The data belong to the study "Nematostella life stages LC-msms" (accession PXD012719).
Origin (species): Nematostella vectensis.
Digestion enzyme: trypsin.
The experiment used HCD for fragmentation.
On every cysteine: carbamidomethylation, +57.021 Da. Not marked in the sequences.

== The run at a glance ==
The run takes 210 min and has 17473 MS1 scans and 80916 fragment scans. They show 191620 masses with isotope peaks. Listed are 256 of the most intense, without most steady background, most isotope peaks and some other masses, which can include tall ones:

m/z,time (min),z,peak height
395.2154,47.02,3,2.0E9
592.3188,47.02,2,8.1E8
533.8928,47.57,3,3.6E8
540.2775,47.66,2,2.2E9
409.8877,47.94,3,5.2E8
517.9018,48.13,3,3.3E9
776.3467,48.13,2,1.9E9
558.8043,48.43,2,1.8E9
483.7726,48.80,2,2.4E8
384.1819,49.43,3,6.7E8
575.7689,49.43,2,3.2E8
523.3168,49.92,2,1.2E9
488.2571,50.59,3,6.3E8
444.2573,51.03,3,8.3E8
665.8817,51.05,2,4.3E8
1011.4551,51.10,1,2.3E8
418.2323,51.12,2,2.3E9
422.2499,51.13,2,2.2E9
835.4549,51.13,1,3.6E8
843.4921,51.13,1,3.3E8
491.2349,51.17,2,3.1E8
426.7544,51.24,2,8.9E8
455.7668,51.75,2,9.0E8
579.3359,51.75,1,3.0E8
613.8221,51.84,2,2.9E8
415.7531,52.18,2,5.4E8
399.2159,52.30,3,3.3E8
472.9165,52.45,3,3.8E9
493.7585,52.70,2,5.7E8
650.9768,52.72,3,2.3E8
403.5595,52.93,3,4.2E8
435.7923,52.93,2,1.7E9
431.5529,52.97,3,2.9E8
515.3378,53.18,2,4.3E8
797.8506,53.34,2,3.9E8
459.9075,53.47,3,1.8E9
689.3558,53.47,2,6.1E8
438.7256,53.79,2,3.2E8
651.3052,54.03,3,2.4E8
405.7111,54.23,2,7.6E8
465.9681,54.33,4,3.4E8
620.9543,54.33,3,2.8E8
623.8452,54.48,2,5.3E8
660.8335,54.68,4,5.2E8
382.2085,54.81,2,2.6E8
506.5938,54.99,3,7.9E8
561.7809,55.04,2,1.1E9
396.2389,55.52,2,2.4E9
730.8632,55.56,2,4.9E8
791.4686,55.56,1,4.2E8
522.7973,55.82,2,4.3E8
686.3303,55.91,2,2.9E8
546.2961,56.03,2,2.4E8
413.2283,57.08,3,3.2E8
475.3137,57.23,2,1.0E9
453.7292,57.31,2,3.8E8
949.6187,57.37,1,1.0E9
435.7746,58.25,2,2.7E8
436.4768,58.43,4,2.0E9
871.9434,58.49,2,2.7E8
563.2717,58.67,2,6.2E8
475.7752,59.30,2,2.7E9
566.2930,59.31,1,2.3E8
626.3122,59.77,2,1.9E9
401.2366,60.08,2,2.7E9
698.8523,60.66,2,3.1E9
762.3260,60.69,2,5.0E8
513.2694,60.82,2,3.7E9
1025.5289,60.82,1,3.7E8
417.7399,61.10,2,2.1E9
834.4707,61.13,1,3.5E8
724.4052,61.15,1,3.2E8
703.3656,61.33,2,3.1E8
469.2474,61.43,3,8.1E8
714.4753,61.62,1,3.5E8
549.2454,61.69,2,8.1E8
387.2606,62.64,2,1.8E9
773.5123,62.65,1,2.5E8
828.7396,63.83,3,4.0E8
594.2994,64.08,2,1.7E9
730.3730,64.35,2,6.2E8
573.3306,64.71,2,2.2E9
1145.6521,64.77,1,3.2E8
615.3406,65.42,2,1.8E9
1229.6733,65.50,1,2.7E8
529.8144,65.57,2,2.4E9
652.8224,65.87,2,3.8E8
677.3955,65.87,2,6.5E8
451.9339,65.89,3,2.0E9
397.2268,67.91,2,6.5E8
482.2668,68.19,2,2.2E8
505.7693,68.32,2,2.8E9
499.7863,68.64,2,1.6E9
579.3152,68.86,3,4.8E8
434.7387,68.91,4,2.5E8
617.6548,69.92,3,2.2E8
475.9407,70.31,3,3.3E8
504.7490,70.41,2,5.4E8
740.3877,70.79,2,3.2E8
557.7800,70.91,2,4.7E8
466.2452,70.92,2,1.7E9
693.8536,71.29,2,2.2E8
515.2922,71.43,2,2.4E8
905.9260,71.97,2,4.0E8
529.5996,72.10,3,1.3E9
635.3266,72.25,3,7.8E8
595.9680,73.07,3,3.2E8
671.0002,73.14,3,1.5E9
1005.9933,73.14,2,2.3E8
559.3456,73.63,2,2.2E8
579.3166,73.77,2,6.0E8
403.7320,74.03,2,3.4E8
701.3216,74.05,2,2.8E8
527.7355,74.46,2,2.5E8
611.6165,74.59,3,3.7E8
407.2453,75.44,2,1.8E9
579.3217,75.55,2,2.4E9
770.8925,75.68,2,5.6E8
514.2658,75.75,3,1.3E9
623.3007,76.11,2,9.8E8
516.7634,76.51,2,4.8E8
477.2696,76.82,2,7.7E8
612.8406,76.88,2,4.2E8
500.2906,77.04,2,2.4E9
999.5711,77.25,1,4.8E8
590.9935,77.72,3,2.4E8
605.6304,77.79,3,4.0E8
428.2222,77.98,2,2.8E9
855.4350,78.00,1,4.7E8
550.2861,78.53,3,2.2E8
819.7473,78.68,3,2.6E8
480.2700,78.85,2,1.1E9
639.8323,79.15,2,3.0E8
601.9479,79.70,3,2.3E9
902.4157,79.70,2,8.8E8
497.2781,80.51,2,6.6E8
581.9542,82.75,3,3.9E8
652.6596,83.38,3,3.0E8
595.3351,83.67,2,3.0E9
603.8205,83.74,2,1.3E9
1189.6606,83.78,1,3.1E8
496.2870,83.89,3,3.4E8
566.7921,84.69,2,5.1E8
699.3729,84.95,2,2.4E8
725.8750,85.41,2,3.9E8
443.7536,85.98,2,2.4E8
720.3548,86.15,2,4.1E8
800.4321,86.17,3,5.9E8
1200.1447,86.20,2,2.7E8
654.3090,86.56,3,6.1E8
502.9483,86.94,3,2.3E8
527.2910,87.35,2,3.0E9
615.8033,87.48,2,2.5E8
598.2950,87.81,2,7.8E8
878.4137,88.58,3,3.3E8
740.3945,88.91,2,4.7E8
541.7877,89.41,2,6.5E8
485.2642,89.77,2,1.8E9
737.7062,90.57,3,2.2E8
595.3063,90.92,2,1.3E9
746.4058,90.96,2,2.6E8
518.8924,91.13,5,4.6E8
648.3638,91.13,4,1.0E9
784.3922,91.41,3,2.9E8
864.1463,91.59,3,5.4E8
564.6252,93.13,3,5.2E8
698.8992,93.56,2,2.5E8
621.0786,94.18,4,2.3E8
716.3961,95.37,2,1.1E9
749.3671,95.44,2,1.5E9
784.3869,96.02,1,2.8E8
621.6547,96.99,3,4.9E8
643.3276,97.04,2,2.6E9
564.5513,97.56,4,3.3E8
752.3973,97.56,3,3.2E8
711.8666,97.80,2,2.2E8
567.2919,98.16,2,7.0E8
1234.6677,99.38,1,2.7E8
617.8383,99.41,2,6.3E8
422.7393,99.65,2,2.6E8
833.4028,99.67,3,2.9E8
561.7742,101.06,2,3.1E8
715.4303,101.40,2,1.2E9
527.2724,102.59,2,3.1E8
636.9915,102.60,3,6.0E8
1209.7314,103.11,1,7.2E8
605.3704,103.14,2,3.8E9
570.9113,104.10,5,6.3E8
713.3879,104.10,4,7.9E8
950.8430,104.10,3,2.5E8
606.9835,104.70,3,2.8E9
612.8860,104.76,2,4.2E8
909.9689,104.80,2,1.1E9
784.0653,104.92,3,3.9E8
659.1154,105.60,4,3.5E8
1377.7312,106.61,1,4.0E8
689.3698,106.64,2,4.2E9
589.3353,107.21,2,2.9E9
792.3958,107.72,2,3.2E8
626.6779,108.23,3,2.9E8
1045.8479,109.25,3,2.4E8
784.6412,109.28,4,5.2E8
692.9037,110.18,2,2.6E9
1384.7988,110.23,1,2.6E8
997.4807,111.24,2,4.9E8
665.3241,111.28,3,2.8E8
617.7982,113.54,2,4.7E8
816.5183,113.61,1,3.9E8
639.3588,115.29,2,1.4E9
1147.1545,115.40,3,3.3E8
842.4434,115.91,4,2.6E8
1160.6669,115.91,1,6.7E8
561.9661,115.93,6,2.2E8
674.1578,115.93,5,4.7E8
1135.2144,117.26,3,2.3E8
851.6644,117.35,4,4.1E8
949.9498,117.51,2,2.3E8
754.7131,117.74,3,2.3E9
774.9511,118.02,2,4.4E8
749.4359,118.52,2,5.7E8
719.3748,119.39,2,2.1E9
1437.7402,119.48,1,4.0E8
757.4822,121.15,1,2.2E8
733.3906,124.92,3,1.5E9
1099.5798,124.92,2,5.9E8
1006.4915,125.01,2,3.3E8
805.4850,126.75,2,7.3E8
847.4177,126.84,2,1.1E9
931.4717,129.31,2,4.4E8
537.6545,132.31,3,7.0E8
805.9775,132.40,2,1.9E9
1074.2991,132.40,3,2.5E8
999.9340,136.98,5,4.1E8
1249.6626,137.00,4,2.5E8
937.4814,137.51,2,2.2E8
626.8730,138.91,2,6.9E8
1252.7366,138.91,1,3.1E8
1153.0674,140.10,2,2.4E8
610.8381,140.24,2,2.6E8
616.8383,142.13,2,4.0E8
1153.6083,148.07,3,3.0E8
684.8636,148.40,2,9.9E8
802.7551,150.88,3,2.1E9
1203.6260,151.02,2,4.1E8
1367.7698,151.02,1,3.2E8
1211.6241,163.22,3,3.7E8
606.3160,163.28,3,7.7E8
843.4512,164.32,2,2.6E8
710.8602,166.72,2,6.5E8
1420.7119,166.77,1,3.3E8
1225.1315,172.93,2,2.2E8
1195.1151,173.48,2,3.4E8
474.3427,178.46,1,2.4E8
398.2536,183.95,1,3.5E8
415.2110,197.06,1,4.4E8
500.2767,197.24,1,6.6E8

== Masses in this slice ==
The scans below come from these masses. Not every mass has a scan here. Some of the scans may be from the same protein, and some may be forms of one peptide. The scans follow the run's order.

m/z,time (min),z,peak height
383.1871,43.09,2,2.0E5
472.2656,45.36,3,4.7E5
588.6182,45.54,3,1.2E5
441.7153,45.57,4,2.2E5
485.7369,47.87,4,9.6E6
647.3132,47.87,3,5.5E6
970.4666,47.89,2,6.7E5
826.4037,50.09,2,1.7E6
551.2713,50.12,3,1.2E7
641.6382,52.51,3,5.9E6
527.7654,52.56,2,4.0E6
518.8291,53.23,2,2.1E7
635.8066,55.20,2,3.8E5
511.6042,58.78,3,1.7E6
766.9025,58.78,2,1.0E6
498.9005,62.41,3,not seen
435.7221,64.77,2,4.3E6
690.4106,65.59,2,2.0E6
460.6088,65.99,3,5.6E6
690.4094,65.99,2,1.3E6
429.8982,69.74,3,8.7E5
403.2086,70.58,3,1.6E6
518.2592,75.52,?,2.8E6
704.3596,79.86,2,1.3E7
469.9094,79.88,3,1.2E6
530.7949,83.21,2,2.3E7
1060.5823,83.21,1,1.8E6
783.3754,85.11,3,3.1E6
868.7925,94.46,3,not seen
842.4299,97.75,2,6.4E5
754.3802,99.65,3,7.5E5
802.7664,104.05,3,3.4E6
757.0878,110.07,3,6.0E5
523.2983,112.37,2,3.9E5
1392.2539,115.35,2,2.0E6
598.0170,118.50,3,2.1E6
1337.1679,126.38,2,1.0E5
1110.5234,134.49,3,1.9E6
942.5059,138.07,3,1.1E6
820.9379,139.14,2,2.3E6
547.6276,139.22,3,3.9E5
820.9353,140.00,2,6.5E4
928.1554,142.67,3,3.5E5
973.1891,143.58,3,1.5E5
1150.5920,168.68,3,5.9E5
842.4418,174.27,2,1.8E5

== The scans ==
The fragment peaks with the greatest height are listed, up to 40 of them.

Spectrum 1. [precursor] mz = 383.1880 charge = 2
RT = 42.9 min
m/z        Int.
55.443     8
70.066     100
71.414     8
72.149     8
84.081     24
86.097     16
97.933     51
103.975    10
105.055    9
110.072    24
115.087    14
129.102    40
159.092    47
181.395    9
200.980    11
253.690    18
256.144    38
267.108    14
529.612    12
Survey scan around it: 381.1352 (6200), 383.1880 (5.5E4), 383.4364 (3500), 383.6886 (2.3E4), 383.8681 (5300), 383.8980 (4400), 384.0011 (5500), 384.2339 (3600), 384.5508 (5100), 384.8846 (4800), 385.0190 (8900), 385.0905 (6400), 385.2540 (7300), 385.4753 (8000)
Annotation: 84.081 imm K-17
Sequence: KTSGGCR
How sure: 0.55
Source protein: histone acetyltransferase (NEMVEDRAFT_v1g106064, A7S640), if the peptide is right

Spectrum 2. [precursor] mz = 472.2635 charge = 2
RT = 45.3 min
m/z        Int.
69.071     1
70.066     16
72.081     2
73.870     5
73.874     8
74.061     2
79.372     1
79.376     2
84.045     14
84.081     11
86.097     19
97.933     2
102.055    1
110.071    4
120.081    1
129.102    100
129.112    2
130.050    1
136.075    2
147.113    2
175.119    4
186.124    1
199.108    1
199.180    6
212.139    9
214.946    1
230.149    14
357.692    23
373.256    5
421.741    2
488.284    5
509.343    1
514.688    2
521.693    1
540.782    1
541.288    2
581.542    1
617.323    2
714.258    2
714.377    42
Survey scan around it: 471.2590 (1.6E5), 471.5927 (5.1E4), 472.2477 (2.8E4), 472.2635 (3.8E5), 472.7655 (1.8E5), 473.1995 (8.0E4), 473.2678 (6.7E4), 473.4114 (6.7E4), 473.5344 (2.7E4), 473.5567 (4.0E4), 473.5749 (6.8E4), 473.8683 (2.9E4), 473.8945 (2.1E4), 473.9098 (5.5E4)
Annotation: 70.066 imm P, 72.081 imm V, 74.061 a1, 84.045 imm E-18, 84.081 imm K-17, 102.055 imm E, 129.112 imm R, 175.119 y1, 212.139 b2-18, 230.149 b2, 357.692 y6(2+), 373.256 y3, 421.741 y7(2+), 488.284 y4, 617.323 y5, 714.377 y6
Sequence: TKPEDVVR
How sure: 0.98
Source protein: Uncharacterized protein (NEMVEDRAFT_v1g240344, A7RS81)

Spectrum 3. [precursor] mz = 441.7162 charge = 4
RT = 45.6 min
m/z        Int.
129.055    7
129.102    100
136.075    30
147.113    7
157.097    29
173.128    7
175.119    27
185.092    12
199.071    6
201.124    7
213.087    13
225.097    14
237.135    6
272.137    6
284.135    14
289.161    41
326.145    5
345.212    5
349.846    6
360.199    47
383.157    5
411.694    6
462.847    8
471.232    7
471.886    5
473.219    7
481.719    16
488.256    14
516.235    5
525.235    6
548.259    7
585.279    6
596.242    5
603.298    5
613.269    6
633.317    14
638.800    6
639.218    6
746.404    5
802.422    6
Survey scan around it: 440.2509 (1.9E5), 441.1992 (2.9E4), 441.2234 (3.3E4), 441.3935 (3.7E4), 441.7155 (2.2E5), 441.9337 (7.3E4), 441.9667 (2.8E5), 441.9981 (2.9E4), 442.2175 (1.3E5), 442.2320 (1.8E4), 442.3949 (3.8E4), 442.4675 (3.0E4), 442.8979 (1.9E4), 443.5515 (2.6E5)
Annotation: 157.097 a2, 173.128 int TV-28, 175.119 y1, 185.092 b2, 201.124 int TV, 213.087 int PD, 225.097 int SH, 272.137 y2-17, 289.161 y2, 326.145 int TSH, 360.199 y3, 383.157 b4-18, 471.232 y4-17, 481.719 b9(2+), 488.256 y4, 516.235 b10-18(2+), 525.235 b10(2+), 638.800 b12(2+), 802.422 y7
Sequence: SPDTVTSHHSLNQANR
How sure: 0.90
Source protein: Protein-tyrosine-phosphatase (NEMVEDRAFT_v1g92641, A7RT25)

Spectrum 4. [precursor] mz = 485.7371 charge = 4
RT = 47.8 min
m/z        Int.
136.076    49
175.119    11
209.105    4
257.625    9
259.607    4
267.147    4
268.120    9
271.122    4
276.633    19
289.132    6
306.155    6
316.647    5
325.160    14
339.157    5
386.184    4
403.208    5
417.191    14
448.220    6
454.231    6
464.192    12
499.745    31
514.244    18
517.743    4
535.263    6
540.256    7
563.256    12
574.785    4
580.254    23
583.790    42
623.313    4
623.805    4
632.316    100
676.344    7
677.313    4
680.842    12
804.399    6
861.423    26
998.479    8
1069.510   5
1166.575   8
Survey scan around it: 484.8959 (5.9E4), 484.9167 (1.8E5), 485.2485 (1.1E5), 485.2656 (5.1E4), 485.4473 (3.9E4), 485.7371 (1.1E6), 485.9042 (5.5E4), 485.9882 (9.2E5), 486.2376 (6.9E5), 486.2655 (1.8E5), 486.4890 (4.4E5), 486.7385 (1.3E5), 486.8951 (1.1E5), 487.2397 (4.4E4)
Annotation: 136.076 imm Y, 175.119 y1, 209.105 int AH, 271.122 b2-18, 289.132 b2, 306.155 int PAH, 339.157 b5(2+), 403.208 int PPAH, 417.191 b3, 454.231 y12(3+), 464.192 y3, 499.745 y8(2+), 535.263 y9(2+), 540.256 b9(2+), 563.256 y4, 574.785 y10-18(2+), 580.254 b4, 583.790 y10(2+), 623.313 y11-18(2+), 632.316 y11(2+), 676.344 y5, 677.313 b5, 680.842 y12(2+), 804.399 y6, 861.423 y7, 998.479 y8, 1069.510 y9, 1166.575 y10
Sequence: CKQYPPPAHGQIVCER
How sure: 0.99
Source protein: Sushi domain-containing protein (NEMVEDRAFT_v1g232579, A7S1U3)

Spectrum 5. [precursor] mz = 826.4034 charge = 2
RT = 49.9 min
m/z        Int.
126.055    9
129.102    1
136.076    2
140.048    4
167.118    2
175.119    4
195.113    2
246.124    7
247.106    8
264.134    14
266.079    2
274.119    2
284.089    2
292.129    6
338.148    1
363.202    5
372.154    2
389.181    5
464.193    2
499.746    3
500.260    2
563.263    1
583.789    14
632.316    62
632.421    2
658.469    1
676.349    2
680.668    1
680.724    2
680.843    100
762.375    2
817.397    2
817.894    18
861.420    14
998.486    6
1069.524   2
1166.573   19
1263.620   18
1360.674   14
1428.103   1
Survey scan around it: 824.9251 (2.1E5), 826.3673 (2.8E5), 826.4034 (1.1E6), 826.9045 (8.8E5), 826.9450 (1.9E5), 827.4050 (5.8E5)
Relative to scan 4, this peptide measures about 288.13 Da lighter. Shared peaks include that scan's y7, y8, y8(2+), y9, y10, y10(2+), y11(2+) and y12(2+). Shifted by that mass: scan 4's b4 to 292.129 (b2 here), b5 to 389.181 (b3 here).
Annotation: 136.076 imm Y, 167.118 int PP-28, 175.119 y1, 195.113 int PP, 264.134 a2, 274.119 b2-18, 292.129 b2, 363.202 int PPPA, 372.154 b3-17, 389.181 b3, 464.193 y3, 499.746 y8(2+), 500.260 int PPPAH, 563.263 y4, 583.789 y10(2+), 632.316 y11(2+), 676.349 y5, 680.843 y12(2+), 762.375 y13(2+), 817.397 prec-18(2+), 817.894 prec-17(2+), 861.420 y7, 998.486 y8, 1069.524 y9, 1166.573 y10, 1263.620 y11, 1360.674 y12
Sequence: QYPPPAHGQIVCER
How sure: 0.99
Source protein: Sushi domain-containing protein (NEMVEDRAFT_v1g232579, A7S1U3)

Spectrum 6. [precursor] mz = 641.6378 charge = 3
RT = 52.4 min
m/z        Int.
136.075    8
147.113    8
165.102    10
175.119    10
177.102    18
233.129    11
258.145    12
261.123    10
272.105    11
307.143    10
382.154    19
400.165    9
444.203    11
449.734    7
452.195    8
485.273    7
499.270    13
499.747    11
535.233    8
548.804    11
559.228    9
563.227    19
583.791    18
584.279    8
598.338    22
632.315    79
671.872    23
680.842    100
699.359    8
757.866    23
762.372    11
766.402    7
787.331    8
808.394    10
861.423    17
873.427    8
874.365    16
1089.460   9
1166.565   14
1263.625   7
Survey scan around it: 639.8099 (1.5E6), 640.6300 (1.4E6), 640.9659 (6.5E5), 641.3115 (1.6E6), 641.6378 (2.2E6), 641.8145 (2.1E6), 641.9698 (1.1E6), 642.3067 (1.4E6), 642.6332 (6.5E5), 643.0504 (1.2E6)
Annotation: 136.075 imm Y, 175.119 y1, 233.129 int YP-28, 261.123 int YP, 272.105 b2-17, 382.154 b3-18, 400.165 b3, 499.747 y8(2+), 535.233 a4, 563.227 b4, 583.791 y10(2+), 632.315 y11(2+), 680.842 y12(2+), 762.372 y13(2+), 861.423 y7, 873.427 y15-17(2+), 1166.565 y10, 1263.625 y11
Sequence: CKQ[Ammonia-loss]YPPPAHGQIVCER
How sure: 0.35
Source protein: Sushi domain-containing protein (NEMVEDRAFT_v1g232579, A7S1U3), if the peptide is right

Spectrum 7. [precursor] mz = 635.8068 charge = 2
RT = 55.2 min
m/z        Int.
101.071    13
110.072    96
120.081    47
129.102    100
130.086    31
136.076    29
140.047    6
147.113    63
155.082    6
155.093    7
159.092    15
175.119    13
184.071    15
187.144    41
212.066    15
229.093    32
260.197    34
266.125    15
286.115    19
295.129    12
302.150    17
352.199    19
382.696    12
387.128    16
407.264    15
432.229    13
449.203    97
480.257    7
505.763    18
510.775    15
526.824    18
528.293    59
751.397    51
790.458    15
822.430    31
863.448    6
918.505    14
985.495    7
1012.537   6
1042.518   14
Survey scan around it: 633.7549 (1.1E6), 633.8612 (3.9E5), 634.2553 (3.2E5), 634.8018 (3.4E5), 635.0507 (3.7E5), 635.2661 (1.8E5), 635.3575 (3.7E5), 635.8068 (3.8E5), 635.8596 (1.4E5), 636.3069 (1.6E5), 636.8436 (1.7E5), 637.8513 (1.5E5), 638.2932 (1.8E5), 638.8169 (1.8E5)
Annotation: 129.102 y1-18, 130.086 y1-17, 136.076 imm Y, 147.113 y1, 212.066 b2-17, 229.093 b2, 260.197 y2, 286.115 b3, 751.397 y7, 822.430 y8, 985.495 y9, 1042.518 y10
Sequence: NNGYAPSSGYLK
How sure: 0.99
Source protein: Tyrosine aminotransferase (NEMVEDRAFT_v1g207788, A7S6Z0)

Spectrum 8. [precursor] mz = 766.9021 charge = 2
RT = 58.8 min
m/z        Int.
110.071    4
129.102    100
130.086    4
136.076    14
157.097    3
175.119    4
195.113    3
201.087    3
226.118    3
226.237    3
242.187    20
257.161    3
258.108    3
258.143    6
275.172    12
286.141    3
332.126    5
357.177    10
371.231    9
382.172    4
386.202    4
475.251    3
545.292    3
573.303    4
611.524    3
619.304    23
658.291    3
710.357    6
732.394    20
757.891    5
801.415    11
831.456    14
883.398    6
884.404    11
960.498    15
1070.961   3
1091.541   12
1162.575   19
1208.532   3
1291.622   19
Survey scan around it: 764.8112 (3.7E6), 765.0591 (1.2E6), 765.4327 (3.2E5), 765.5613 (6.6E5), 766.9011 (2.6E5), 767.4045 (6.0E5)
Annotation: 129.102 y1-18, 130.086 y1-17, 201.087 int EA, 242.187 b2, 257.161 y2-18, 258.108 int EQ, 258.143 y2-17, 275.172 y2, 332.126 int EAM, 371.231 b3, 386.202 y3-18, 475.251 y4, 573.303 b5, 619.304 y6, 710.357 y13(2+), 732.394 y7, 757.891 prec-18(2+), 801.415 b7, 831.456 y8, 960.498 y9, 1091.541 y10, 1162.575 y11, 1291.622 y12
Sequence: LKEAMEVIGSAEQK
How sure: 0.99
Source protein: Uncharacterized protein (NEMVEDRAFT_v1g240344, A7RS81)

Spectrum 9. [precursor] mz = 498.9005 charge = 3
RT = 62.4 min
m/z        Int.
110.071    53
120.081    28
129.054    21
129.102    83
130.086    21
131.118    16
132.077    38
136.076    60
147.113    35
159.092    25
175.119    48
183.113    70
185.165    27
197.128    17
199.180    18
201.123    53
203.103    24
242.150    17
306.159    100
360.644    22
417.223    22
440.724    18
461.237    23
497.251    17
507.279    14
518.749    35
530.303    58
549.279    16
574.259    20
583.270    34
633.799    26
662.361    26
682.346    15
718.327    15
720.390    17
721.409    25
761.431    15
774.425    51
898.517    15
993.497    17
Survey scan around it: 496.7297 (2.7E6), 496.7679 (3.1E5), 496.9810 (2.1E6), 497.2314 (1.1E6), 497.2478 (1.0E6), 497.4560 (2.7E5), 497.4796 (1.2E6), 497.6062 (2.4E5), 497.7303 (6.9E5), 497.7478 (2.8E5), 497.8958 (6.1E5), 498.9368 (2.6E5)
Annotation: 175.119 y1, 201.123 a2, 306.159 y2, 461.237 y7(2+), 518.749 y8(2+), 549.279 y4, 574.259 y9-18(2+), 583.270 y9(2+), 633.799 y10(2+), 662.361 y5, 761.431 y6
Sequence: EVTEDCVIKDMR
How sure: 0.99
Source protein: Uncharacterized protein (NEMVEDRAFT_v1g114170, A7SDE3)

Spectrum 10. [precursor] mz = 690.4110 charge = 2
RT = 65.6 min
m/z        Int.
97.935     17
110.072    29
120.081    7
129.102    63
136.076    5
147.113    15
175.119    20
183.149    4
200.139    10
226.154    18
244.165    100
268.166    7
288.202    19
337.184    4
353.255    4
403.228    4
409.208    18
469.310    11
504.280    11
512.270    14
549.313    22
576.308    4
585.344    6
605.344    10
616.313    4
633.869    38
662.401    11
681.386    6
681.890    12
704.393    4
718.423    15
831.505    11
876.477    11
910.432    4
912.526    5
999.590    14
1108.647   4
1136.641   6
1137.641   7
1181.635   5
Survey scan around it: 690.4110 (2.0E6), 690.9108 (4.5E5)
Annotation: 110.072 imm H, 129.102 y1-18, 147.113 y1, 183.149 a2, 226.154 y2-18, 244.165 y2, 268.166 b3, 549.313 y5, 585.344 y11(2+), 605.344 b6, 633.869 y12(2+), 662.401 y6, 681.890 prec-17(2+), 718.423 b7, 831.505 b8, 912.526 y8, 999.590 b10, 1136.641 b11, 1137.641 b11+i
Sequence: IPGLSHLLPAHPK
How sure: 0.99
Source protein: Uncharacterized protein (NEMVEDRAFT_v1g240344, A7RS81)

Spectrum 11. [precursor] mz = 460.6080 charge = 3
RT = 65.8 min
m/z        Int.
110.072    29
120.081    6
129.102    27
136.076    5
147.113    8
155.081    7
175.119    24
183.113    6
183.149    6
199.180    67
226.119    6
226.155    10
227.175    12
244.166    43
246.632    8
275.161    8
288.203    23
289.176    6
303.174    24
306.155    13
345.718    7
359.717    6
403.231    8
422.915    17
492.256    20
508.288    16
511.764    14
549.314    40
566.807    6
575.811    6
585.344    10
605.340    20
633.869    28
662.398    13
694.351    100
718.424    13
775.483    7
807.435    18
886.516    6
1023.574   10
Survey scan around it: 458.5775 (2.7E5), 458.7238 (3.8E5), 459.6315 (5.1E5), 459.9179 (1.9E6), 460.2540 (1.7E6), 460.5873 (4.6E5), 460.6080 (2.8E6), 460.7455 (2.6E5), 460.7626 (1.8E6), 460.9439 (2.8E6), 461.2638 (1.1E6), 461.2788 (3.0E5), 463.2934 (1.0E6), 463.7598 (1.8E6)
The same neutral mass as scan 10, in a different charge state and at about the same time. Shared peaks include that scan's b6, b7, y1, y2, y5, y6, y11(2+) and y12(2+).
Annotation: 110.072 imm H, 129.102 y1-18, 147.113 y1, 183.149 a2, 226.155 y2-18, 244.166 y2, 275.161 y5(2+), 303.174 b6(2+), 306.155 int PAH, 359.717 b7(2+), 422.915 y12(3+), 492.256 int PGLSH, 549.314 y5, 585.344 y11(2+), 605.340 b6, 633.869 y12(2+), 662.398 y6, 718.424 b7, 775.483 y7
Sequence: IPGLSHLLPAHPK
How sure: 0.99
Source protein: Uncharacterized protein (NEMVEDRAFT_v1g240344, A7RS81)

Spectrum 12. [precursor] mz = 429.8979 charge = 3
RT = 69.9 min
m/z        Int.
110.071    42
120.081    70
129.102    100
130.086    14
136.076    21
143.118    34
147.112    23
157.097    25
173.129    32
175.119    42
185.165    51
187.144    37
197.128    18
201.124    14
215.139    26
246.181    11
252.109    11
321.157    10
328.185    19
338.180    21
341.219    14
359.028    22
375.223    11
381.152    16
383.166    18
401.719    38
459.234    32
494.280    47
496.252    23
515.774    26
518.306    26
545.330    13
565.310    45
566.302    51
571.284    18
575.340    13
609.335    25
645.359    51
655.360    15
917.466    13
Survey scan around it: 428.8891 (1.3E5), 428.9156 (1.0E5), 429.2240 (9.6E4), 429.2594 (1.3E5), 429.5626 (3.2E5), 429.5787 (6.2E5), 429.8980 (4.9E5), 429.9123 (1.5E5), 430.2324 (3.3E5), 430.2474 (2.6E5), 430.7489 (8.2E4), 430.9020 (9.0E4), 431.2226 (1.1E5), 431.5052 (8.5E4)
Annotation: 110.071 imm H, 120.081 imm F, 129.102 a1, 157.097 b1, 175.119 y1, 187.144 int TL-28, 197.128 int TL-18, 215.139 int TL, 328.185 y5(2+), 401.719 y6(2+), 459.234 y7(2+), 515.774 y8(2+), 518.306 y4, 566.302 y9(2+), 655.360 y5, 917.466 y7
Sequence: [Carbamyl]-LTLDFHTNKR
How sure: 0.90
Source protein: Small ribosomal subunit protein eS17 (NEMVEDRAFT_v1g192160, A7SPQ4)

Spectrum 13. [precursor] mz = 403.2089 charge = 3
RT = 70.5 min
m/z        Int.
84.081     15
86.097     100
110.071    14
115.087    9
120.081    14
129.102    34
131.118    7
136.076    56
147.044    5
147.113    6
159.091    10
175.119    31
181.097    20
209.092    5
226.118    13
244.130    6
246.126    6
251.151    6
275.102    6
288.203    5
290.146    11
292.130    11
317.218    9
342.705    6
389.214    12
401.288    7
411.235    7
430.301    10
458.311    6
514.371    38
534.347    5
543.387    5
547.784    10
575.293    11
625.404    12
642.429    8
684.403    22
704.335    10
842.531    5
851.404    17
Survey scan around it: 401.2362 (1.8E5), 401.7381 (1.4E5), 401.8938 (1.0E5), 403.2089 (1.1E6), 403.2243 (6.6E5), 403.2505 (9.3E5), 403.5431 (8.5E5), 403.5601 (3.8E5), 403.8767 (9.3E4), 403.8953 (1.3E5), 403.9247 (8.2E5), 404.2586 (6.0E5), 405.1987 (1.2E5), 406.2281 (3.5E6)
Annotation: 84.081 imm K-17, 86.097 imm L/I, 120.081 imm F, 159.091 imm W, 175.119 y1, 244.130 b4-17(2+), 290.146 y2, 389.214 y3, 575.293 y4, 704.335 y5, 851.404 y6
Sequence: LDKFEWVDR
How sure: 0.99
Source protein: gamma-glutamylcyclotransferase (NEMVEDRAFT_v1g200847, A7RR27)
Looks chimeric with: AAPKDAIILGLK (3+, m/z 403.92): 147.113 y1, 317.218 y3, 430.301 y4, 543.387 y5, 842.531 y8

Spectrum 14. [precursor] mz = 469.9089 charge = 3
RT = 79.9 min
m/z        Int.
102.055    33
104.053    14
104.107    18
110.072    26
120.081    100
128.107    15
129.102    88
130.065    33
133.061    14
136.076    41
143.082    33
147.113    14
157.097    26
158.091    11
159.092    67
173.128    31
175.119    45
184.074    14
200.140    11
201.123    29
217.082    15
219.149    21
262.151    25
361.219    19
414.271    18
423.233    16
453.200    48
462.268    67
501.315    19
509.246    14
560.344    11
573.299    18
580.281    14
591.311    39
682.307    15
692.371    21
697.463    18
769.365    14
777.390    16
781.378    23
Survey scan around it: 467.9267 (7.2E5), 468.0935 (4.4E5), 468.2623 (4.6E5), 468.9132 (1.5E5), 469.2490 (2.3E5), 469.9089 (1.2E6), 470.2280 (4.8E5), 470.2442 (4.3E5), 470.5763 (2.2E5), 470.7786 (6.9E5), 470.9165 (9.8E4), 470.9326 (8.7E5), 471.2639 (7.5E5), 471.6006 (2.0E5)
Annotation: 102.055 imm E, 158.091 y1-17, 159.092 imm W, 173.128 a2, 175.119 y1, 201.123 b2, 262.151 y2, 361.219 y3, 462.268 y4, 573.299 y5-18, 591.311 y5, 777.390 y6
Sequence: VTSELTWETVSR
How sure: 0.99
Source protein: Uncharacterized protein (NEMVEDRAFT_v1g240344, A7RS81)

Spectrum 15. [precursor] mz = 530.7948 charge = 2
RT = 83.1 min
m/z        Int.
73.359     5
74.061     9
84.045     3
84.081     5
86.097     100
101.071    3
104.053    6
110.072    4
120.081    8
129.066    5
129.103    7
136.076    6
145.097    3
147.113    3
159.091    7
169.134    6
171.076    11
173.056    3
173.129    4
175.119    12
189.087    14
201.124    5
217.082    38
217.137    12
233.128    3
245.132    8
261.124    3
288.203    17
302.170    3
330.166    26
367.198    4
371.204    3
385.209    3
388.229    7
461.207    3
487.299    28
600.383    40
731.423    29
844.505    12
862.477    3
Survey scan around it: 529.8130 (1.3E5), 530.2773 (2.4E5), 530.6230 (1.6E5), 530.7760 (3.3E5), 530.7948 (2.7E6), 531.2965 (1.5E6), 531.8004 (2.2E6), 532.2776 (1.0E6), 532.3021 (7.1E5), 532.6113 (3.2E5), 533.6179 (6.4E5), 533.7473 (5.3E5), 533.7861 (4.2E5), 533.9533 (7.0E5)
Annotation: 74.061 a1, 86.097 imm L/I, 104.053 imm M, 175.119 y1, 189.087 a2, 217.082 b2, 217.137 int LM-28, 245.132 int LM, 302.170 a3, 330.166 b3, 371.204 y3-17, 388.229 y3, 461.207 b4, 487.299 y4, 600.383 y5, 731.423 y6, 844.505 y7
Sequence: TDLMIVNVR
How sure: 0.99
Source protein: Uncharacterized protein (NEMVEDRAFT_v1g240344, A7RS81)

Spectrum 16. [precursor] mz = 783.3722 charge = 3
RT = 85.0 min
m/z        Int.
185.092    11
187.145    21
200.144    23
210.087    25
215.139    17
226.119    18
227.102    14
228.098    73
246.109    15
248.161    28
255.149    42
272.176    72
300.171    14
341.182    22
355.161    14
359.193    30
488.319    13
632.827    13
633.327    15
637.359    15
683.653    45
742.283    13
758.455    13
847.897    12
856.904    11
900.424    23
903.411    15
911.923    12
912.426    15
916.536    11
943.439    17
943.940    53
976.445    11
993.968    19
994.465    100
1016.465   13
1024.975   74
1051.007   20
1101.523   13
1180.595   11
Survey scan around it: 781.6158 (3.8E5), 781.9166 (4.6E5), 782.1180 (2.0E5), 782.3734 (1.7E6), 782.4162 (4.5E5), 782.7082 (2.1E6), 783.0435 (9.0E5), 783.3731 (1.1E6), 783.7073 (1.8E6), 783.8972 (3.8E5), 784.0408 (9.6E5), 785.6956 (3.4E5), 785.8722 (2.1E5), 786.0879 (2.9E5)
Annotation: 272.176 a2, 300.171 b2, 355.161 int PEQ, 488.319 y4, 683.653 y18(3+), 758.455 y7, 847.897 y15(2+), 903.411 y16-17(2+), 911.923 y16(2+), 912.426 b7, 916.536 y9, 976.445 y17(2+), 1016.465 y18-17(2+), 1024.975 y18(2+), 1101.523 b19(2+)
Sequence: WLPEQEEEFEDSAGNVVNKK
How sure: 0.90
Source protein: Matrin-type domain-containing protein (NEMVEDRAFT_v1g209929, A7SBZ5)

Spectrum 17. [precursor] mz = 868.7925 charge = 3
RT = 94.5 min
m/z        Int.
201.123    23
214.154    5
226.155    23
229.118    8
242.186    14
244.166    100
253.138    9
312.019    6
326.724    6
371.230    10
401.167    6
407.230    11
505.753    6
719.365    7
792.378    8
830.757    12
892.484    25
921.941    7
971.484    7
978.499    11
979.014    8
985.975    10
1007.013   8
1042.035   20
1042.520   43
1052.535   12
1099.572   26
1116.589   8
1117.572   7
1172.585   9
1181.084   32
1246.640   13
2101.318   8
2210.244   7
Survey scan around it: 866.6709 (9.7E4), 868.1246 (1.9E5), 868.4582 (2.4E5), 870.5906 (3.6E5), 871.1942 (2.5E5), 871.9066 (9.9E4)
Annotation: none made
Sequence: none found

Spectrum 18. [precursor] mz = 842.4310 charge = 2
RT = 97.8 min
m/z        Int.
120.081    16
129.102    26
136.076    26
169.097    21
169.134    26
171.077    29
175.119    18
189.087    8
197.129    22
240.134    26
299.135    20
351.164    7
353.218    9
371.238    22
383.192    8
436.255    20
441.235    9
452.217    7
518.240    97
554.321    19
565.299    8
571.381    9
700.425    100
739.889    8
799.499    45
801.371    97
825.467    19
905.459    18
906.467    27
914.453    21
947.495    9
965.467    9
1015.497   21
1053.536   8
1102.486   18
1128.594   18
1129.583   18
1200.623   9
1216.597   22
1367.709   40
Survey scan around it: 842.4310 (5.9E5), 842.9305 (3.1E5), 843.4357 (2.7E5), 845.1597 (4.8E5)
Annotation: 129.102 y1-18, 171.077 b2-18, 189.087 b2, 240.134 int PAA, 299.135 b3-18, 353.218 int PAAL, 518.240 y4, 801.371 y6, 914.453 y7, 1015.497 y8, 1128.594 y9, 1367.709 y12
Sequence: STQPAALTLPWPNCK
How sure: 0.99
Source protein: Sushi domain-containing protein (NEMVEDRAFT_v1g232579, A7S1U3)

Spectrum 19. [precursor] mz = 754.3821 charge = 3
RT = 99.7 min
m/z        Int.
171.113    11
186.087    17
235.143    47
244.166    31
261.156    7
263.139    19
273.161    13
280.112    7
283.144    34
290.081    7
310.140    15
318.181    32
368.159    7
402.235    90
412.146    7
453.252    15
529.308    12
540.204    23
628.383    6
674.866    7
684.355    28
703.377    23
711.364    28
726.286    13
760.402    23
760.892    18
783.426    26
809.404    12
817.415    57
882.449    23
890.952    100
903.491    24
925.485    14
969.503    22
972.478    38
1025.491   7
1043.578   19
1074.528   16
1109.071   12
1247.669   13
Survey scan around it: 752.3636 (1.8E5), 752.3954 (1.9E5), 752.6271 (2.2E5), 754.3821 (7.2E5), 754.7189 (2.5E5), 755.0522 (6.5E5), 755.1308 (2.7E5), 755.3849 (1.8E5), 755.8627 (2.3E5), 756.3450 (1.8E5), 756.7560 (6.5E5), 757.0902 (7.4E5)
Annotation: 171.113 b2, 244.166 y2, 318.181 b3, 368.159 int GFY, 529.308 y4, 628.383 y5, 674.866 y13(2+), 703.377 y14(2+), 760.402 y15(2+), 817.415 y16(2+), 882.449 y17-17(2+), 890.952 y17(2+), 972.478 y18(2+), 1043.578 y10, 1074.528 y20(2+), 1247.669 y12
Sequence: LGFYFNNGTGFGSASIVREPK
How sure: 0.99
Source protein: gamma-glutamylcyclotransferase (NEMVEDRAFT_v1g200847, A7RR27)

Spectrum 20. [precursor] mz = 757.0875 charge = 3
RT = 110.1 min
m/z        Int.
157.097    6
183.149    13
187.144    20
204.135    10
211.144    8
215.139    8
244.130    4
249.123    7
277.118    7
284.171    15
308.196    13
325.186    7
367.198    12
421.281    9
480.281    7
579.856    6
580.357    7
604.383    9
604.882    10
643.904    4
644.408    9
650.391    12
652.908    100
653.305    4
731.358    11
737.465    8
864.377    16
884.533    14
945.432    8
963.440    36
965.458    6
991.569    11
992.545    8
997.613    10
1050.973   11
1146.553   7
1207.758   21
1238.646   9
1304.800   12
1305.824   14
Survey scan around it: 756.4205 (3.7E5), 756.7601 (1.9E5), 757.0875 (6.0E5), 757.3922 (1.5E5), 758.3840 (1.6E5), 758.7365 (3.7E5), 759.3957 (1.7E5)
Annotation: 183.149 int PI-28, 211.144 int PI, 244.130 int DK, 284.171 y2, 308.196 int PPI, 421.281 int PPII, 604.383 y10(2+), 604.882 y10(2+)+i, 652.908 y11(2+), 737.465 y6, 864.377 b8, 884.533 y7, 945.432 b9-18, 963.440 b9, 992.545 b18(2+), 997.613 y8, 1207.758 y10, 1304.800 y11
Sequence: TMDKTSEAVPPIIFLQVLHK selected as M+2
How sure: 0.90
Source protein: Ubiquitin carboxyl-terminal hydrolase (NEMVEDRAFT_v1g189407, A7SFZ8)

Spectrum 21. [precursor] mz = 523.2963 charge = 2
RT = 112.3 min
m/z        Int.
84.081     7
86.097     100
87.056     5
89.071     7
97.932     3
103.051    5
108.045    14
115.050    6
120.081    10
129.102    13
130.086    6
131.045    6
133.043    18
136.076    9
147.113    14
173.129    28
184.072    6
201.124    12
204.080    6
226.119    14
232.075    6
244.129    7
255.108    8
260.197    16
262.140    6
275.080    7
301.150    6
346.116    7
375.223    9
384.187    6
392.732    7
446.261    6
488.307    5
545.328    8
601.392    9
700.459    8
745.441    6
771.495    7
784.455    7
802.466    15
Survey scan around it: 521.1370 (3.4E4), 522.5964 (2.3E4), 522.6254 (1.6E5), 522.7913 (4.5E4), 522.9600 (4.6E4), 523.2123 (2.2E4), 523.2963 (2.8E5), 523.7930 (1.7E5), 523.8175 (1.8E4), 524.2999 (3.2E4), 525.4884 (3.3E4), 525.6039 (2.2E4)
Annotation: 84.081 imm K-17, 86.097 imm L/I, 103.051 a1, 129.102 y1-18, 130.086 y1-17, 131.045 b1, 147.113 y1, 173.129 int TV-28, 201.124 int TV, 226.119 b2-18, 244.129 b2, 260.197 y2, 301.150 b3, 375.223 y3, 384.187 b4-18, 392.732 y8-18(2+), 446.261 y4, 545.328 y5, 745.441 y7, 784.455 y8-18, 802.466 y8
Sequence: [Carbamyl]-SLGTVVADLK
How sure: 0.85
Source protein: Uncharacterized protein (NEMVEDRAFT_v1g240344, A7RS81)

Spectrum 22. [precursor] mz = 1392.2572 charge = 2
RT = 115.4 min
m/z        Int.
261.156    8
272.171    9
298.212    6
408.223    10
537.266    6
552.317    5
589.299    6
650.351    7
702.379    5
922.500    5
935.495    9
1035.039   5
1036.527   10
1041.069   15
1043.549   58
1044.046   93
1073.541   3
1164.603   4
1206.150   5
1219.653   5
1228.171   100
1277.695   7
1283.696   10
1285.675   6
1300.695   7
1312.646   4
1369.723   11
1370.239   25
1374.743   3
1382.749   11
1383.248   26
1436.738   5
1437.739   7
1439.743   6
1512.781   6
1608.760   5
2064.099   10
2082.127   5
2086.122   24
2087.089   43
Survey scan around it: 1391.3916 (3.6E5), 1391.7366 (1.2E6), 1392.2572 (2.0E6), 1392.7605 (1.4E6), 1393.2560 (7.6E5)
Annotation: 272.171 y2, 552.317 int PNLQV, 589.299 b6, 702.379 b7, 1041.069 y18(2+), 1073.541 y9-17, 1219.653 y22-17(2+), 1228.171 y22(2+), 1283.696 y11-17, 1285.675 y23(2+), 1300.695 y11, 1382.749 prec-18(2+), 1383.248 prec-17(2+), 1512.781 y13-17, 2064.099 y18-17
Sequence: VLDFGGIPNLQVTQPITATQNFRPR selected as M+1
How sure: 0.90
Source protein: Small ribosomal subunit protein eS17 (NEMVEDRAFT_v1g192160, A7SPQ4)

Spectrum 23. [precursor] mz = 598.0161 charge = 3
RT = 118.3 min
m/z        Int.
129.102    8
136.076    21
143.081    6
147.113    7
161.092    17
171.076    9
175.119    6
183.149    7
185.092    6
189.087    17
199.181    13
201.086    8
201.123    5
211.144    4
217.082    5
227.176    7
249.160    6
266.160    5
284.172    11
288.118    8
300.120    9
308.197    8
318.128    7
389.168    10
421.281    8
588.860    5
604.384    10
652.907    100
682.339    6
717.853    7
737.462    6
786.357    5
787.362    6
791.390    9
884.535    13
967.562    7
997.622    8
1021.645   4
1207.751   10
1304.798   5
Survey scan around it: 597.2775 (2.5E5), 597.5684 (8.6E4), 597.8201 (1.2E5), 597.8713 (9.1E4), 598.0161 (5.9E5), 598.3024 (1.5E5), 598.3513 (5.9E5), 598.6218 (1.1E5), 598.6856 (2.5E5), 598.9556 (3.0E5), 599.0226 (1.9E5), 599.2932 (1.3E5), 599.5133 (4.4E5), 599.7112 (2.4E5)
Annotation: 129.102 y1-18, 147.113 y1, 161.092 a2, 171.076 b2-18, 183.149 int PI-28, 189.087 b2, 199.181 int II-28, 201.086 int EA, 211.144 int PI, 217.082 int SE, 227.176 int II, 266.160 y2-18, 284.172 y2, 288.118 int SEA, 300.120 b3-18, 308.197 int PPI, 318.128 b3, 389.168 b4, 421.281 int PPII, 604.384 y10(2+), 652.907 y11(2+), 682.339 b7, 737.462 y6, 884.535 y7, 997.622 y8, 1207.751 y10, 1304.798 y11
Sequence: TSEAVPPIIFLQVLHK
How sure: 0.99
Source protein: Ubiquitin carboxyl-terminal hydrolase (NEMVEDRAFT_v1g189407, A7SFZ8)

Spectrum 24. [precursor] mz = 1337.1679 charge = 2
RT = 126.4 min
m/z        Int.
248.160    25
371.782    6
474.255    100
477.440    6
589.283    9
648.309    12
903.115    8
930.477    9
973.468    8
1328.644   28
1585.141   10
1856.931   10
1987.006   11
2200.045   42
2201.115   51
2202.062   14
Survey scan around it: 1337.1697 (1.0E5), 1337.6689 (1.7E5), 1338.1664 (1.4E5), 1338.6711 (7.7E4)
Annotation: 248.160 y2, 474.255 y4, 589.283 y5, 648.309 b5, 930.477 y8, 973.468 b8, 1328.644 prec-17(2+), 1856.931 b16
Sequence: RDNYVPEVSALEQELIEVDPETK
How sure: 0.90
Source protein: Small ribosomal subunit protein eS17 (NEMVEDRAFT_v1g192160, A7SPQ4)

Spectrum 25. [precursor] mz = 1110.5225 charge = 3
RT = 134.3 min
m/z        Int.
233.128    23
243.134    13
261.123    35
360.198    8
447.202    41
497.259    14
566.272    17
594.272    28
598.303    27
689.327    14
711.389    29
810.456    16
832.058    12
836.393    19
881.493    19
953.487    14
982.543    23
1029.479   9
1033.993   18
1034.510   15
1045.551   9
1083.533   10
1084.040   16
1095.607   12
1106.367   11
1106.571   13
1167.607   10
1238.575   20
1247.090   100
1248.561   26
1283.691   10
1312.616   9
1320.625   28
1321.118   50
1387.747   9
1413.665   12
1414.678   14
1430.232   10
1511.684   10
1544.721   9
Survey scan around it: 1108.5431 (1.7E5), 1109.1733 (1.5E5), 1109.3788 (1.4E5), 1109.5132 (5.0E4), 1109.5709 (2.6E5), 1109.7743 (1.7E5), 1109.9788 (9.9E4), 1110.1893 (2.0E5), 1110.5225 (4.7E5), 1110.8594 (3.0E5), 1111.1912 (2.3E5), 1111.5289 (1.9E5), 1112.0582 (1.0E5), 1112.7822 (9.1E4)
Annotation: 233.128 int PY-28, 243.134 b2, 261.123 int PY, 360.198 y3, 447.202 int PYW, 497.259 y4, 594.272 int PYWF, 598.303 y5, 689.327 b5, 711.389 y6, 810.456 y7, 836.393 b6, 881.493 y8, 982.543 y9, 1029.479 y27(3+), 1033.993 y19(2+), 1083.533 y20(2+), 1084.040 y20(2+)+i, 1095.607 y10, 1238.575 y23-17(2+), 1247.090 y23(2+), 1320.625 y24(2+), 1321.118 y24(2+)+i, 1387.747 y12, 1413.665 y25(2+)
Sequence: LEPYWFPDDVGSNNSGYYELTAVLTHQGR selected as M+1
How sure: 0.99
Source protein: Ubiquitin carboxyl-terminal hydrolase (NEMVEDRAFT_v1g189407, A7SFZ8)

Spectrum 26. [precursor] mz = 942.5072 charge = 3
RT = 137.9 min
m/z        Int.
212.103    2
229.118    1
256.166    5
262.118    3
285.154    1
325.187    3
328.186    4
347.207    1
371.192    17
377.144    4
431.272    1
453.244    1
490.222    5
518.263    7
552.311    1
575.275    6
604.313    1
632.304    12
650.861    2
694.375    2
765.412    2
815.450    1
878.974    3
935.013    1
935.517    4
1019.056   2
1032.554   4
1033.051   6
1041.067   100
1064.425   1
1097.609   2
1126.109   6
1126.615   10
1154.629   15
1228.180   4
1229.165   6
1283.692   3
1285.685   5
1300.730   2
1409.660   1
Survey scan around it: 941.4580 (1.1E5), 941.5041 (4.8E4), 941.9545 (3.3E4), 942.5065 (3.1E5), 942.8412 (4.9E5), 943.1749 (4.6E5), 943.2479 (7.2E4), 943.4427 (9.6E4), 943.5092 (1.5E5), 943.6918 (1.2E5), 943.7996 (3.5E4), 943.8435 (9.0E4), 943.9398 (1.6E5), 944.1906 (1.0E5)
Annotation: 212.103 int PN, 229.118 int LD, 256.166 b2, 262.118 int NF, 325.187 int IPN, 371.192 b3, 377.144 int DFGG, 453.244 int PNLQ, 518.263 b4, 552.311 int PNLQV, 575.275 b5, 604.313 a6, 632.304 b6, 650.861 y11(2+), 765.412 y13(2+), 878.974 y15(2+), 935.517 y16(2+), 1032.554 y18-17(2+), 1033.051 y18-17(2+)+i, 1041.067 y18(2+), 1097.609 y19(2+), 1126.109 y20(2+), 1126.615 y20(2+)+i, 1154.629 y21(2+), 1283.692 y11-17, 1285.685 y23(2+)
Sequence: [Carbamyl]-VLDFGGIPNLQVTQPITATQNFRPR
How sure: 0.40
Source protein: Small ribosomal subunit protein eS17 (NEMVEDRAFT_v1g192160, A7SPQ4), if the peptide is right

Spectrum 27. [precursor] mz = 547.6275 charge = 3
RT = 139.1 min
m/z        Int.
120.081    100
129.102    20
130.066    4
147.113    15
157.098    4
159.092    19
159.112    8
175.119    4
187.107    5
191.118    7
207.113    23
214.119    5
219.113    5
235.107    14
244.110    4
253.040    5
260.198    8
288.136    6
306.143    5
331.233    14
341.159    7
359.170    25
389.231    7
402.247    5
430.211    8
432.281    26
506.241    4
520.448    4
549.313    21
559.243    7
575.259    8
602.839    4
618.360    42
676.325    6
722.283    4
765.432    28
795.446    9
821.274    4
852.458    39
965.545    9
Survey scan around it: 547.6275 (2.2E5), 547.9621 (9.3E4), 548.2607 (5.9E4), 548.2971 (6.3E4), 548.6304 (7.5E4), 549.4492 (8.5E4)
Annotation: 120.081 imm F, 129.102 y1-18, 147.113 y1, 159.092 imm W, 159.112 a2, 187.107 b2, 191.118 int FA-28, 207.113 int SF-28, 214.119 int AAA, 219.113 int FA, 235.107 int SF, 260.198 y2, 288.136 int WT, 306.143 int SFA, 331.233 y3, 341.159 int WTA-18, 359.170 int WTA, 432.281 y4, 506.241 int FWTA, 618.360 y5, 676.325 b7, 765.432 y6, 852.458 y7, 965.545 y8
Sequence: VSFAAAELSFWTAIK
How sure: 0.99
Source protein: Uncharacterized protein (NEMVEDRAFT_v1g240344, A7RS81)

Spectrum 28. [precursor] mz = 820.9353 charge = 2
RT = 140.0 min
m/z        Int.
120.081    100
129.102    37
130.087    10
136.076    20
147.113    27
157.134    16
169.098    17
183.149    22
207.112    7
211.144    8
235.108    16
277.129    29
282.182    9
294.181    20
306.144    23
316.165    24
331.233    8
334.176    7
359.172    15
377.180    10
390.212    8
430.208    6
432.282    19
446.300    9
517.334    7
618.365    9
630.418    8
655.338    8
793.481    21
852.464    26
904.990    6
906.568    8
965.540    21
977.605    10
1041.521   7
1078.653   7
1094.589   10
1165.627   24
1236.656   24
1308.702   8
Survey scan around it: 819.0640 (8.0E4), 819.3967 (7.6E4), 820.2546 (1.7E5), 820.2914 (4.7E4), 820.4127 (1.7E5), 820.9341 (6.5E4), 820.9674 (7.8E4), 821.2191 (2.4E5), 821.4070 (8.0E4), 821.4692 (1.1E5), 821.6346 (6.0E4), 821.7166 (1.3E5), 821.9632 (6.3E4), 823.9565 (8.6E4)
The same neutral mass as scan 27, at another charge. Recurring here: scan 27's y1, y3, y4, y5, y7 and y8.
Annotation: 120.081 imm F, 129.102 y1-18, 130.087 y1-17, 147.113 y1, 169.098 b2-18, 207.112 int SF-28, 235.108 int SF, 306.144 int SFA, 316.165 b3-18, 331.233 y3, 334.176 b3, 359.172 int WTA, 377.180 int SFAA, 432.282 y4, 618.365 y5, 852.464 y7, 965.540 y8, 1094.589 y9, 1165.627 y10, 1236.656 y11
Sequence: VSFAAAELSFWTAIK
How sure: 0.99
Source protein: Uncharacterized protein (NEMVEDRAFT_v1g240344, A7RS81)

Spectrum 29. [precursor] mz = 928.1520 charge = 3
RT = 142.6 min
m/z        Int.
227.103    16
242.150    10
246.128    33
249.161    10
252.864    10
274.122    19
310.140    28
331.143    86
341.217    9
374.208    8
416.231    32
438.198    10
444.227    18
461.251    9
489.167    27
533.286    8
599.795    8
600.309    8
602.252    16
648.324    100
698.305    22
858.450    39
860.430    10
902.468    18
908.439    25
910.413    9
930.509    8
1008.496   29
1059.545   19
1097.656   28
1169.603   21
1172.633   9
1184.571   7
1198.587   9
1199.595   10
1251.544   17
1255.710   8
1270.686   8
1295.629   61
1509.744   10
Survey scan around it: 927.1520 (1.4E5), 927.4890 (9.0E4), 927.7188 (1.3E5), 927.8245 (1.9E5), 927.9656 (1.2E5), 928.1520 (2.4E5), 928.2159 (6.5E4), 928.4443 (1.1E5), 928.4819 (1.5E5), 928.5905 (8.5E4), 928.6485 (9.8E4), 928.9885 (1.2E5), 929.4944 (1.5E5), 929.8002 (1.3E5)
Annotation: 242.150 int AVA, 246.128 a2, 274.122 b2, 331.143 b3, 416.231 a4, 444.227 b4, 461.251 y3, 930.509 y8, 1059.545 y9, 1169.603 y21(2+), 1172.633 y10
Sequence: CLGIPNTAHFANVTLIEDAVALWQK selected as M+1
How sure: 0.90
Source protein: Matrin-type domain-containing protein (NEMVEDRAFT_v1g209929, A7SBZ5)

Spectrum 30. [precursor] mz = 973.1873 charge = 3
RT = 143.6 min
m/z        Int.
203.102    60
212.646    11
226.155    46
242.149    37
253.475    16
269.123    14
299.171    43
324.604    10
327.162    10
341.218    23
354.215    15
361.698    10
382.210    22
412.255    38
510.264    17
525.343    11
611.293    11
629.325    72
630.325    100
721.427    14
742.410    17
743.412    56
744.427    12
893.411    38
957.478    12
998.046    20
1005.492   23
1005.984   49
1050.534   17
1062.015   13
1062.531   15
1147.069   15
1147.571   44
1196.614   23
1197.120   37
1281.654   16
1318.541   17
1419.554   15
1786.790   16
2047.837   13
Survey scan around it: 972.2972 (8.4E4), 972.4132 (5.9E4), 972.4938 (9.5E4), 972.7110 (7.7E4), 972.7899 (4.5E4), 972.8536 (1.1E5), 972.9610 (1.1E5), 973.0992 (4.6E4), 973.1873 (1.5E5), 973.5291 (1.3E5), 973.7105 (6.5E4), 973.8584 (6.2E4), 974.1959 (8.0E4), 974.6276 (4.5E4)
Annotation: none made
Sequence: none found

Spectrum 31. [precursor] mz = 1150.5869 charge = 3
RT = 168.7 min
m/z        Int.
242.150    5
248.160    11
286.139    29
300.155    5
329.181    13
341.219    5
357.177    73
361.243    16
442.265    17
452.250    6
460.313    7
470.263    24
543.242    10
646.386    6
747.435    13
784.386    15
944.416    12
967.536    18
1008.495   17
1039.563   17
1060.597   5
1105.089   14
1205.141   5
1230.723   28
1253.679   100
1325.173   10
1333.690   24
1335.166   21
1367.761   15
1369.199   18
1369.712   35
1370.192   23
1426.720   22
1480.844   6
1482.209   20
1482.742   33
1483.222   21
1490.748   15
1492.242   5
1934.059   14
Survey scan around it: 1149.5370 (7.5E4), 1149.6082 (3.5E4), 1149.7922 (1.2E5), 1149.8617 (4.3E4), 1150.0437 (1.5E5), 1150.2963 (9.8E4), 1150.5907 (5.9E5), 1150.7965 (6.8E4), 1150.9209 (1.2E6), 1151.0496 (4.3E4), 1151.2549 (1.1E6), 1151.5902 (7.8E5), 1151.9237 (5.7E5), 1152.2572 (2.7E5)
Annotation: 242.150 int IQ, 248.160 y2, 286.139 b3, 300.155 int LDA, 329.181 a4, 341.219 int QVI, 357.177 b4, 361.243 y3, 442.265 a5, 452.250 b5-18, 460.313 y4, 470.263 b5, 646.386 y5, 747.435 y6, 784.386 b8, 944.416 b9, 967.536 y17(2+), 1039.563 y19(2+), 1060.597 y9, 1105.089 y20(2+), 1205.141 y22(2+), 1230.723 y11, 1253.679 y23(2+), 1325.173 y24-17(2+), 1333.690 y24(2+), 1367.761 y12, 1369.199 y25(2+), 1369.712 y25(2+)+i, 1426.720 y26(2+), 1480.844 y13, 1482.209 y27-17(2+), 1490.748 y27(2+), 1934.059 y17
Sequence: GLDAIQDACPSLMGSPEQVIHGIAEITWVLTK
How sure: 0.99
Source protein: Uncharacterized protein (NEMVEDRAFT_v1g240344, A7RS81)

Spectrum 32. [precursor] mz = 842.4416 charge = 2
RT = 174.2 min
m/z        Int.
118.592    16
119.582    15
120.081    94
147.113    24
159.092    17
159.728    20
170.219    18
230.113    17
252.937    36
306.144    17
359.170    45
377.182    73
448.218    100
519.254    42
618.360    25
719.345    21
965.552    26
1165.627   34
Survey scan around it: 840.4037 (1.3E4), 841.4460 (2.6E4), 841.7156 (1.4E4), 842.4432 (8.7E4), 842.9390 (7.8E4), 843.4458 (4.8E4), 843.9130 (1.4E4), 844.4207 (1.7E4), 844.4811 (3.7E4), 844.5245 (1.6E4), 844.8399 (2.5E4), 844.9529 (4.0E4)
Against scan 27, this peptide measures about 43.01 Da heavier. Recurring here: scan 27's y1, y5 and y8. Moved by the same mass: that scan's b2 to 230.113, b7 to 719.345.
Annotation: 120.081 imm F, 147.113 y1, 159.092 imm W, 230.113 b2, 306.144 int SFA, 359.170 b3-18, 377.182 b3, 448.218 b4, 519.254 b5, 618.360 y5, 719.345 b7, 965.552 y8, 1165.627 y10
Sequence: [Carbamyl]-VSFAAAELSFWTAIK
How sure: 0.90
Source protein: Uncharacterized protein (NEMVEDRAFT_v1g240344, A7RS81)

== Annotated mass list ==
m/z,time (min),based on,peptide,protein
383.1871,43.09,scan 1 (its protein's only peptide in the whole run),KTSGGCR (uncertain),"histone acetyltransferase (A7S640), if the peptide is right (rests on one peptide)"
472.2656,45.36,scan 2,TKPEDVVR,Uncharacterized protein (A7RS81)
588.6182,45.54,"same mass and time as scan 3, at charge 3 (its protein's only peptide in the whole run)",SPDTVTSHHSLNQANR,Protein-tyrosine-phosphatase (A7RT25) (rests on one peptide)
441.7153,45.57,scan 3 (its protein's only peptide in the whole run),SPDTVTSHHSLNQANR,Protein-tyrosine-phosphatase (A7RT25) (rests on one peptide)
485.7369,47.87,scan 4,CKQYPPPAHGQIVCER,Sushi domain-containing protein (A7S1U3)
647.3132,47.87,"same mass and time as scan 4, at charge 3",CKQYPPPAHGQIVCER,Sushi domain-containing protein (A7S1U3)
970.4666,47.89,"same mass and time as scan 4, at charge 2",CKQYPPPAHGQIVCER,Sushi domain-containing protein (A7S1U3)
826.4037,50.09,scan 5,QYPPPAHGQIVCER,Sushi domain-containing protein (A7S1U3)
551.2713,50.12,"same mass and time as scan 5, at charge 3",QYPPPAHGQIVCER,Sushi domain-containing protein (A7S1U3)
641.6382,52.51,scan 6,CKQ[Ammonia-loss]YPPPAHGQIVCER (only a guess),"Sushi domain-containing protein (A7S1U3), if the peptide is right"
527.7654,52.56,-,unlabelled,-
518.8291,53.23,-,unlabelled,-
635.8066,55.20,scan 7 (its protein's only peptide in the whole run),NNGYAPSSGYLK,Tyrosine aminotransferase (A7S6Z0) (rests on one peptide)
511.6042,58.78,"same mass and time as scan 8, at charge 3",LKEAMEVIGSAEQK,Uncharacterized protein (A7RS81)
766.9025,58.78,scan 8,LKEAMEVIGSAEQK,Uncharacterized protein (A7RS81)
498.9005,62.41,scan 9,EVTEDCVIKDMR,Uncharacterized protein (A7SDE3)
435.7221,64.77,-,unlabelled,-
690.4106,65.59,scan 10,IPGLSHLLPAHPK,Uncharacterized protein (A7RS81)
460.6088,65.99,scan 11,IPGLSHLLPAHPK,Uncharacterized protein (A7RS81)
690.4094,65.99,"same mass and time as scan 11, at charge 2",IPGLSHLLPAHPK,Uncharacterized protein (A7RS81)
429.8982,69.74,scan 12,[Carbamyl]-LTLDFHTNKR,Small ribosomal subunit protein eS17 (A7SPQ4)
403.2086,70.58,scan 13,LDKFEWVDR,gamma-glutamylcyclotransferase (A7RR27)
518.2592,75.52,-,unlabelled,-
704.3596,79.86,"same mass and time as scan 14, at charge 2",VTSELTWETVSR,Uncharacterized protein (A7RS81)
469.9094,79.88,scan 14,VTSELTWETVSR,Uncharacterized protein (A7RS81)
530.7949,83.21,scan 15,TDLMIVNVR,Uncharacterized protein (A7RS81)
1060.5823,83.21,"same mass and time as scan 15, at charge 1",TDLMIVNVR,Uncharacterized protein (A7RS81)
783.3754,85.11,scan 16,WLPEQEEEFEDSAGNVVNKK,Matrin-type domain-containing protein (A7SBZ5)
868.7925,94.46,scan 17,unlabelled,-
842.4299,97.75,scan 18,STQPAALTLPWPNCK,Sushi domain-containing protein (A7S1U3)
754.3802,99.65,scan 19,LGFYFNNGTGFGSASIVREPK,gamma-glutamylcyclotransferase (A7RR27)
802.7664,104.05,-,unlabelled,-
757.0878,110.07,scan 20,TMDKTSEAVPPIIFLQVLHK selected as M+2,Ubiquitin carboxyl-terminal hydrolase (A7SFZ8)
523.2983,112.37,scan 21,[Carbamyl]-SLGTVVADLK,Uncharacterized protein (A7RS81)
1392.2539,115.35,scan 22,VLDFGGIPNLQVTQPITATQNFRPR selected as M+1,Small ribosomal subunit protein eS17 (A7SPQ4)
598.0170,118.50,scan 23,TSEAVPPIIFLQVLHK,Ubiquitin carboxyl-terminal hydrolase (A7SFZ8)
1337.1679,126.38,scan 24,RDNYVPEVSALEQELIEVDPETK,Small ribosomal subunit protein eS17 (A7SPQ4)
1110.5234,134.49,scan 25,LEPYWFPDDVGSNNSGYYELTAVLTHQGR selected as M+1,Ubiquitin carboxyl-terminal hydrolase (A7SFZ8)
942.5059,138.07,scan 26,[Carbamyl]-VLDFGGIPNLQVTQPITATQNFRPR (only a guess),"Small ribosomal subunit protein eS17 (A7SPQ4), if the peptide is right"
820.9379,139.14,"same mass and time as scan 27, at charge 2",VSFAAAELSFWTAIK,Uncharacterized protein (A7RS81)
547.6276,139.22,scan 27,VSFAAAELSFWTAIK,Uncharacterized protein (A7RS81)
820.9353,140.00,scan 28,VSFAAAELSFWTAIK,Uncharacterized protein (A7RS81)
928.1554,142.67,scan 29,CLGIPNTAHFANVTLIEDAVALWQK selected as M+1,Matrin-type domain-containing protein (A7SBZ5)
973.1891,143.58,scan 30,unlabelled,-
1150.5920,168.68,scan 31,GLDAIQDACPSLMGSPEQVIHGIAEITWVLTK,Uncharacterized protein (A7RS81)
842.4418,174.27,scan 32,[Carbamyl]-VSFAAAELSFWTAIK,Uncharacterized protein (A7RS81)

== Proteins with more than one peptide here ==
- Scans 2, 8, 10, 11, 14, 15, 21, 27, 28, 31 and 32: 8 peptides of Uncharacterized protein (NEMVEDRAFT_v1g240344, A7RS81). These scans cover residues 60-74, 110-141, 146-170, 181-188, 281-289, 345-358 and 430-439 of its 483 residues.
- Scans 4, 5 and 18: 3 peptides of Sushi domain-containing protein (NEMVEDRAFT_v1g232579, A7S1U3). These scans cover residues 22-37 and 74-88 of its 97 residues. Scan 6 may belong here too.
- Scans 12, 22 and 24: 3 peptides of Small ribosomal subunit protein eS17 (NEMVEDRAFT_v1g192160, A7SPQ4). These scans cover residues 24-33, 81-103 and 108-132 of its 133 residues. Scan 26 may belong here too.
- Scans 13 and 19: 2 peptides of gamma-glutamylcyclotransferase (NEMVEDRAFT_v1g200847, A7RR27). These scans cover residues 26-46 and 64-72 of its 140 residues.
- Scans 16 and 29: 2 peptides of Matrin-type domain-containing protein (NEMVEDRAFT_v1g209929, A7SBZ5). These scans cover residues 80-104 and 114-133 of its 144 residues.
- Scans 20, 23 and 25: 3 peptides of Ubiquitin carboxyl-terminal hydrolase (NEMVEDRAFT_v1g189407, A7SFZ8). These scans cover residues 162-181 and 392-420 of its 474 residues.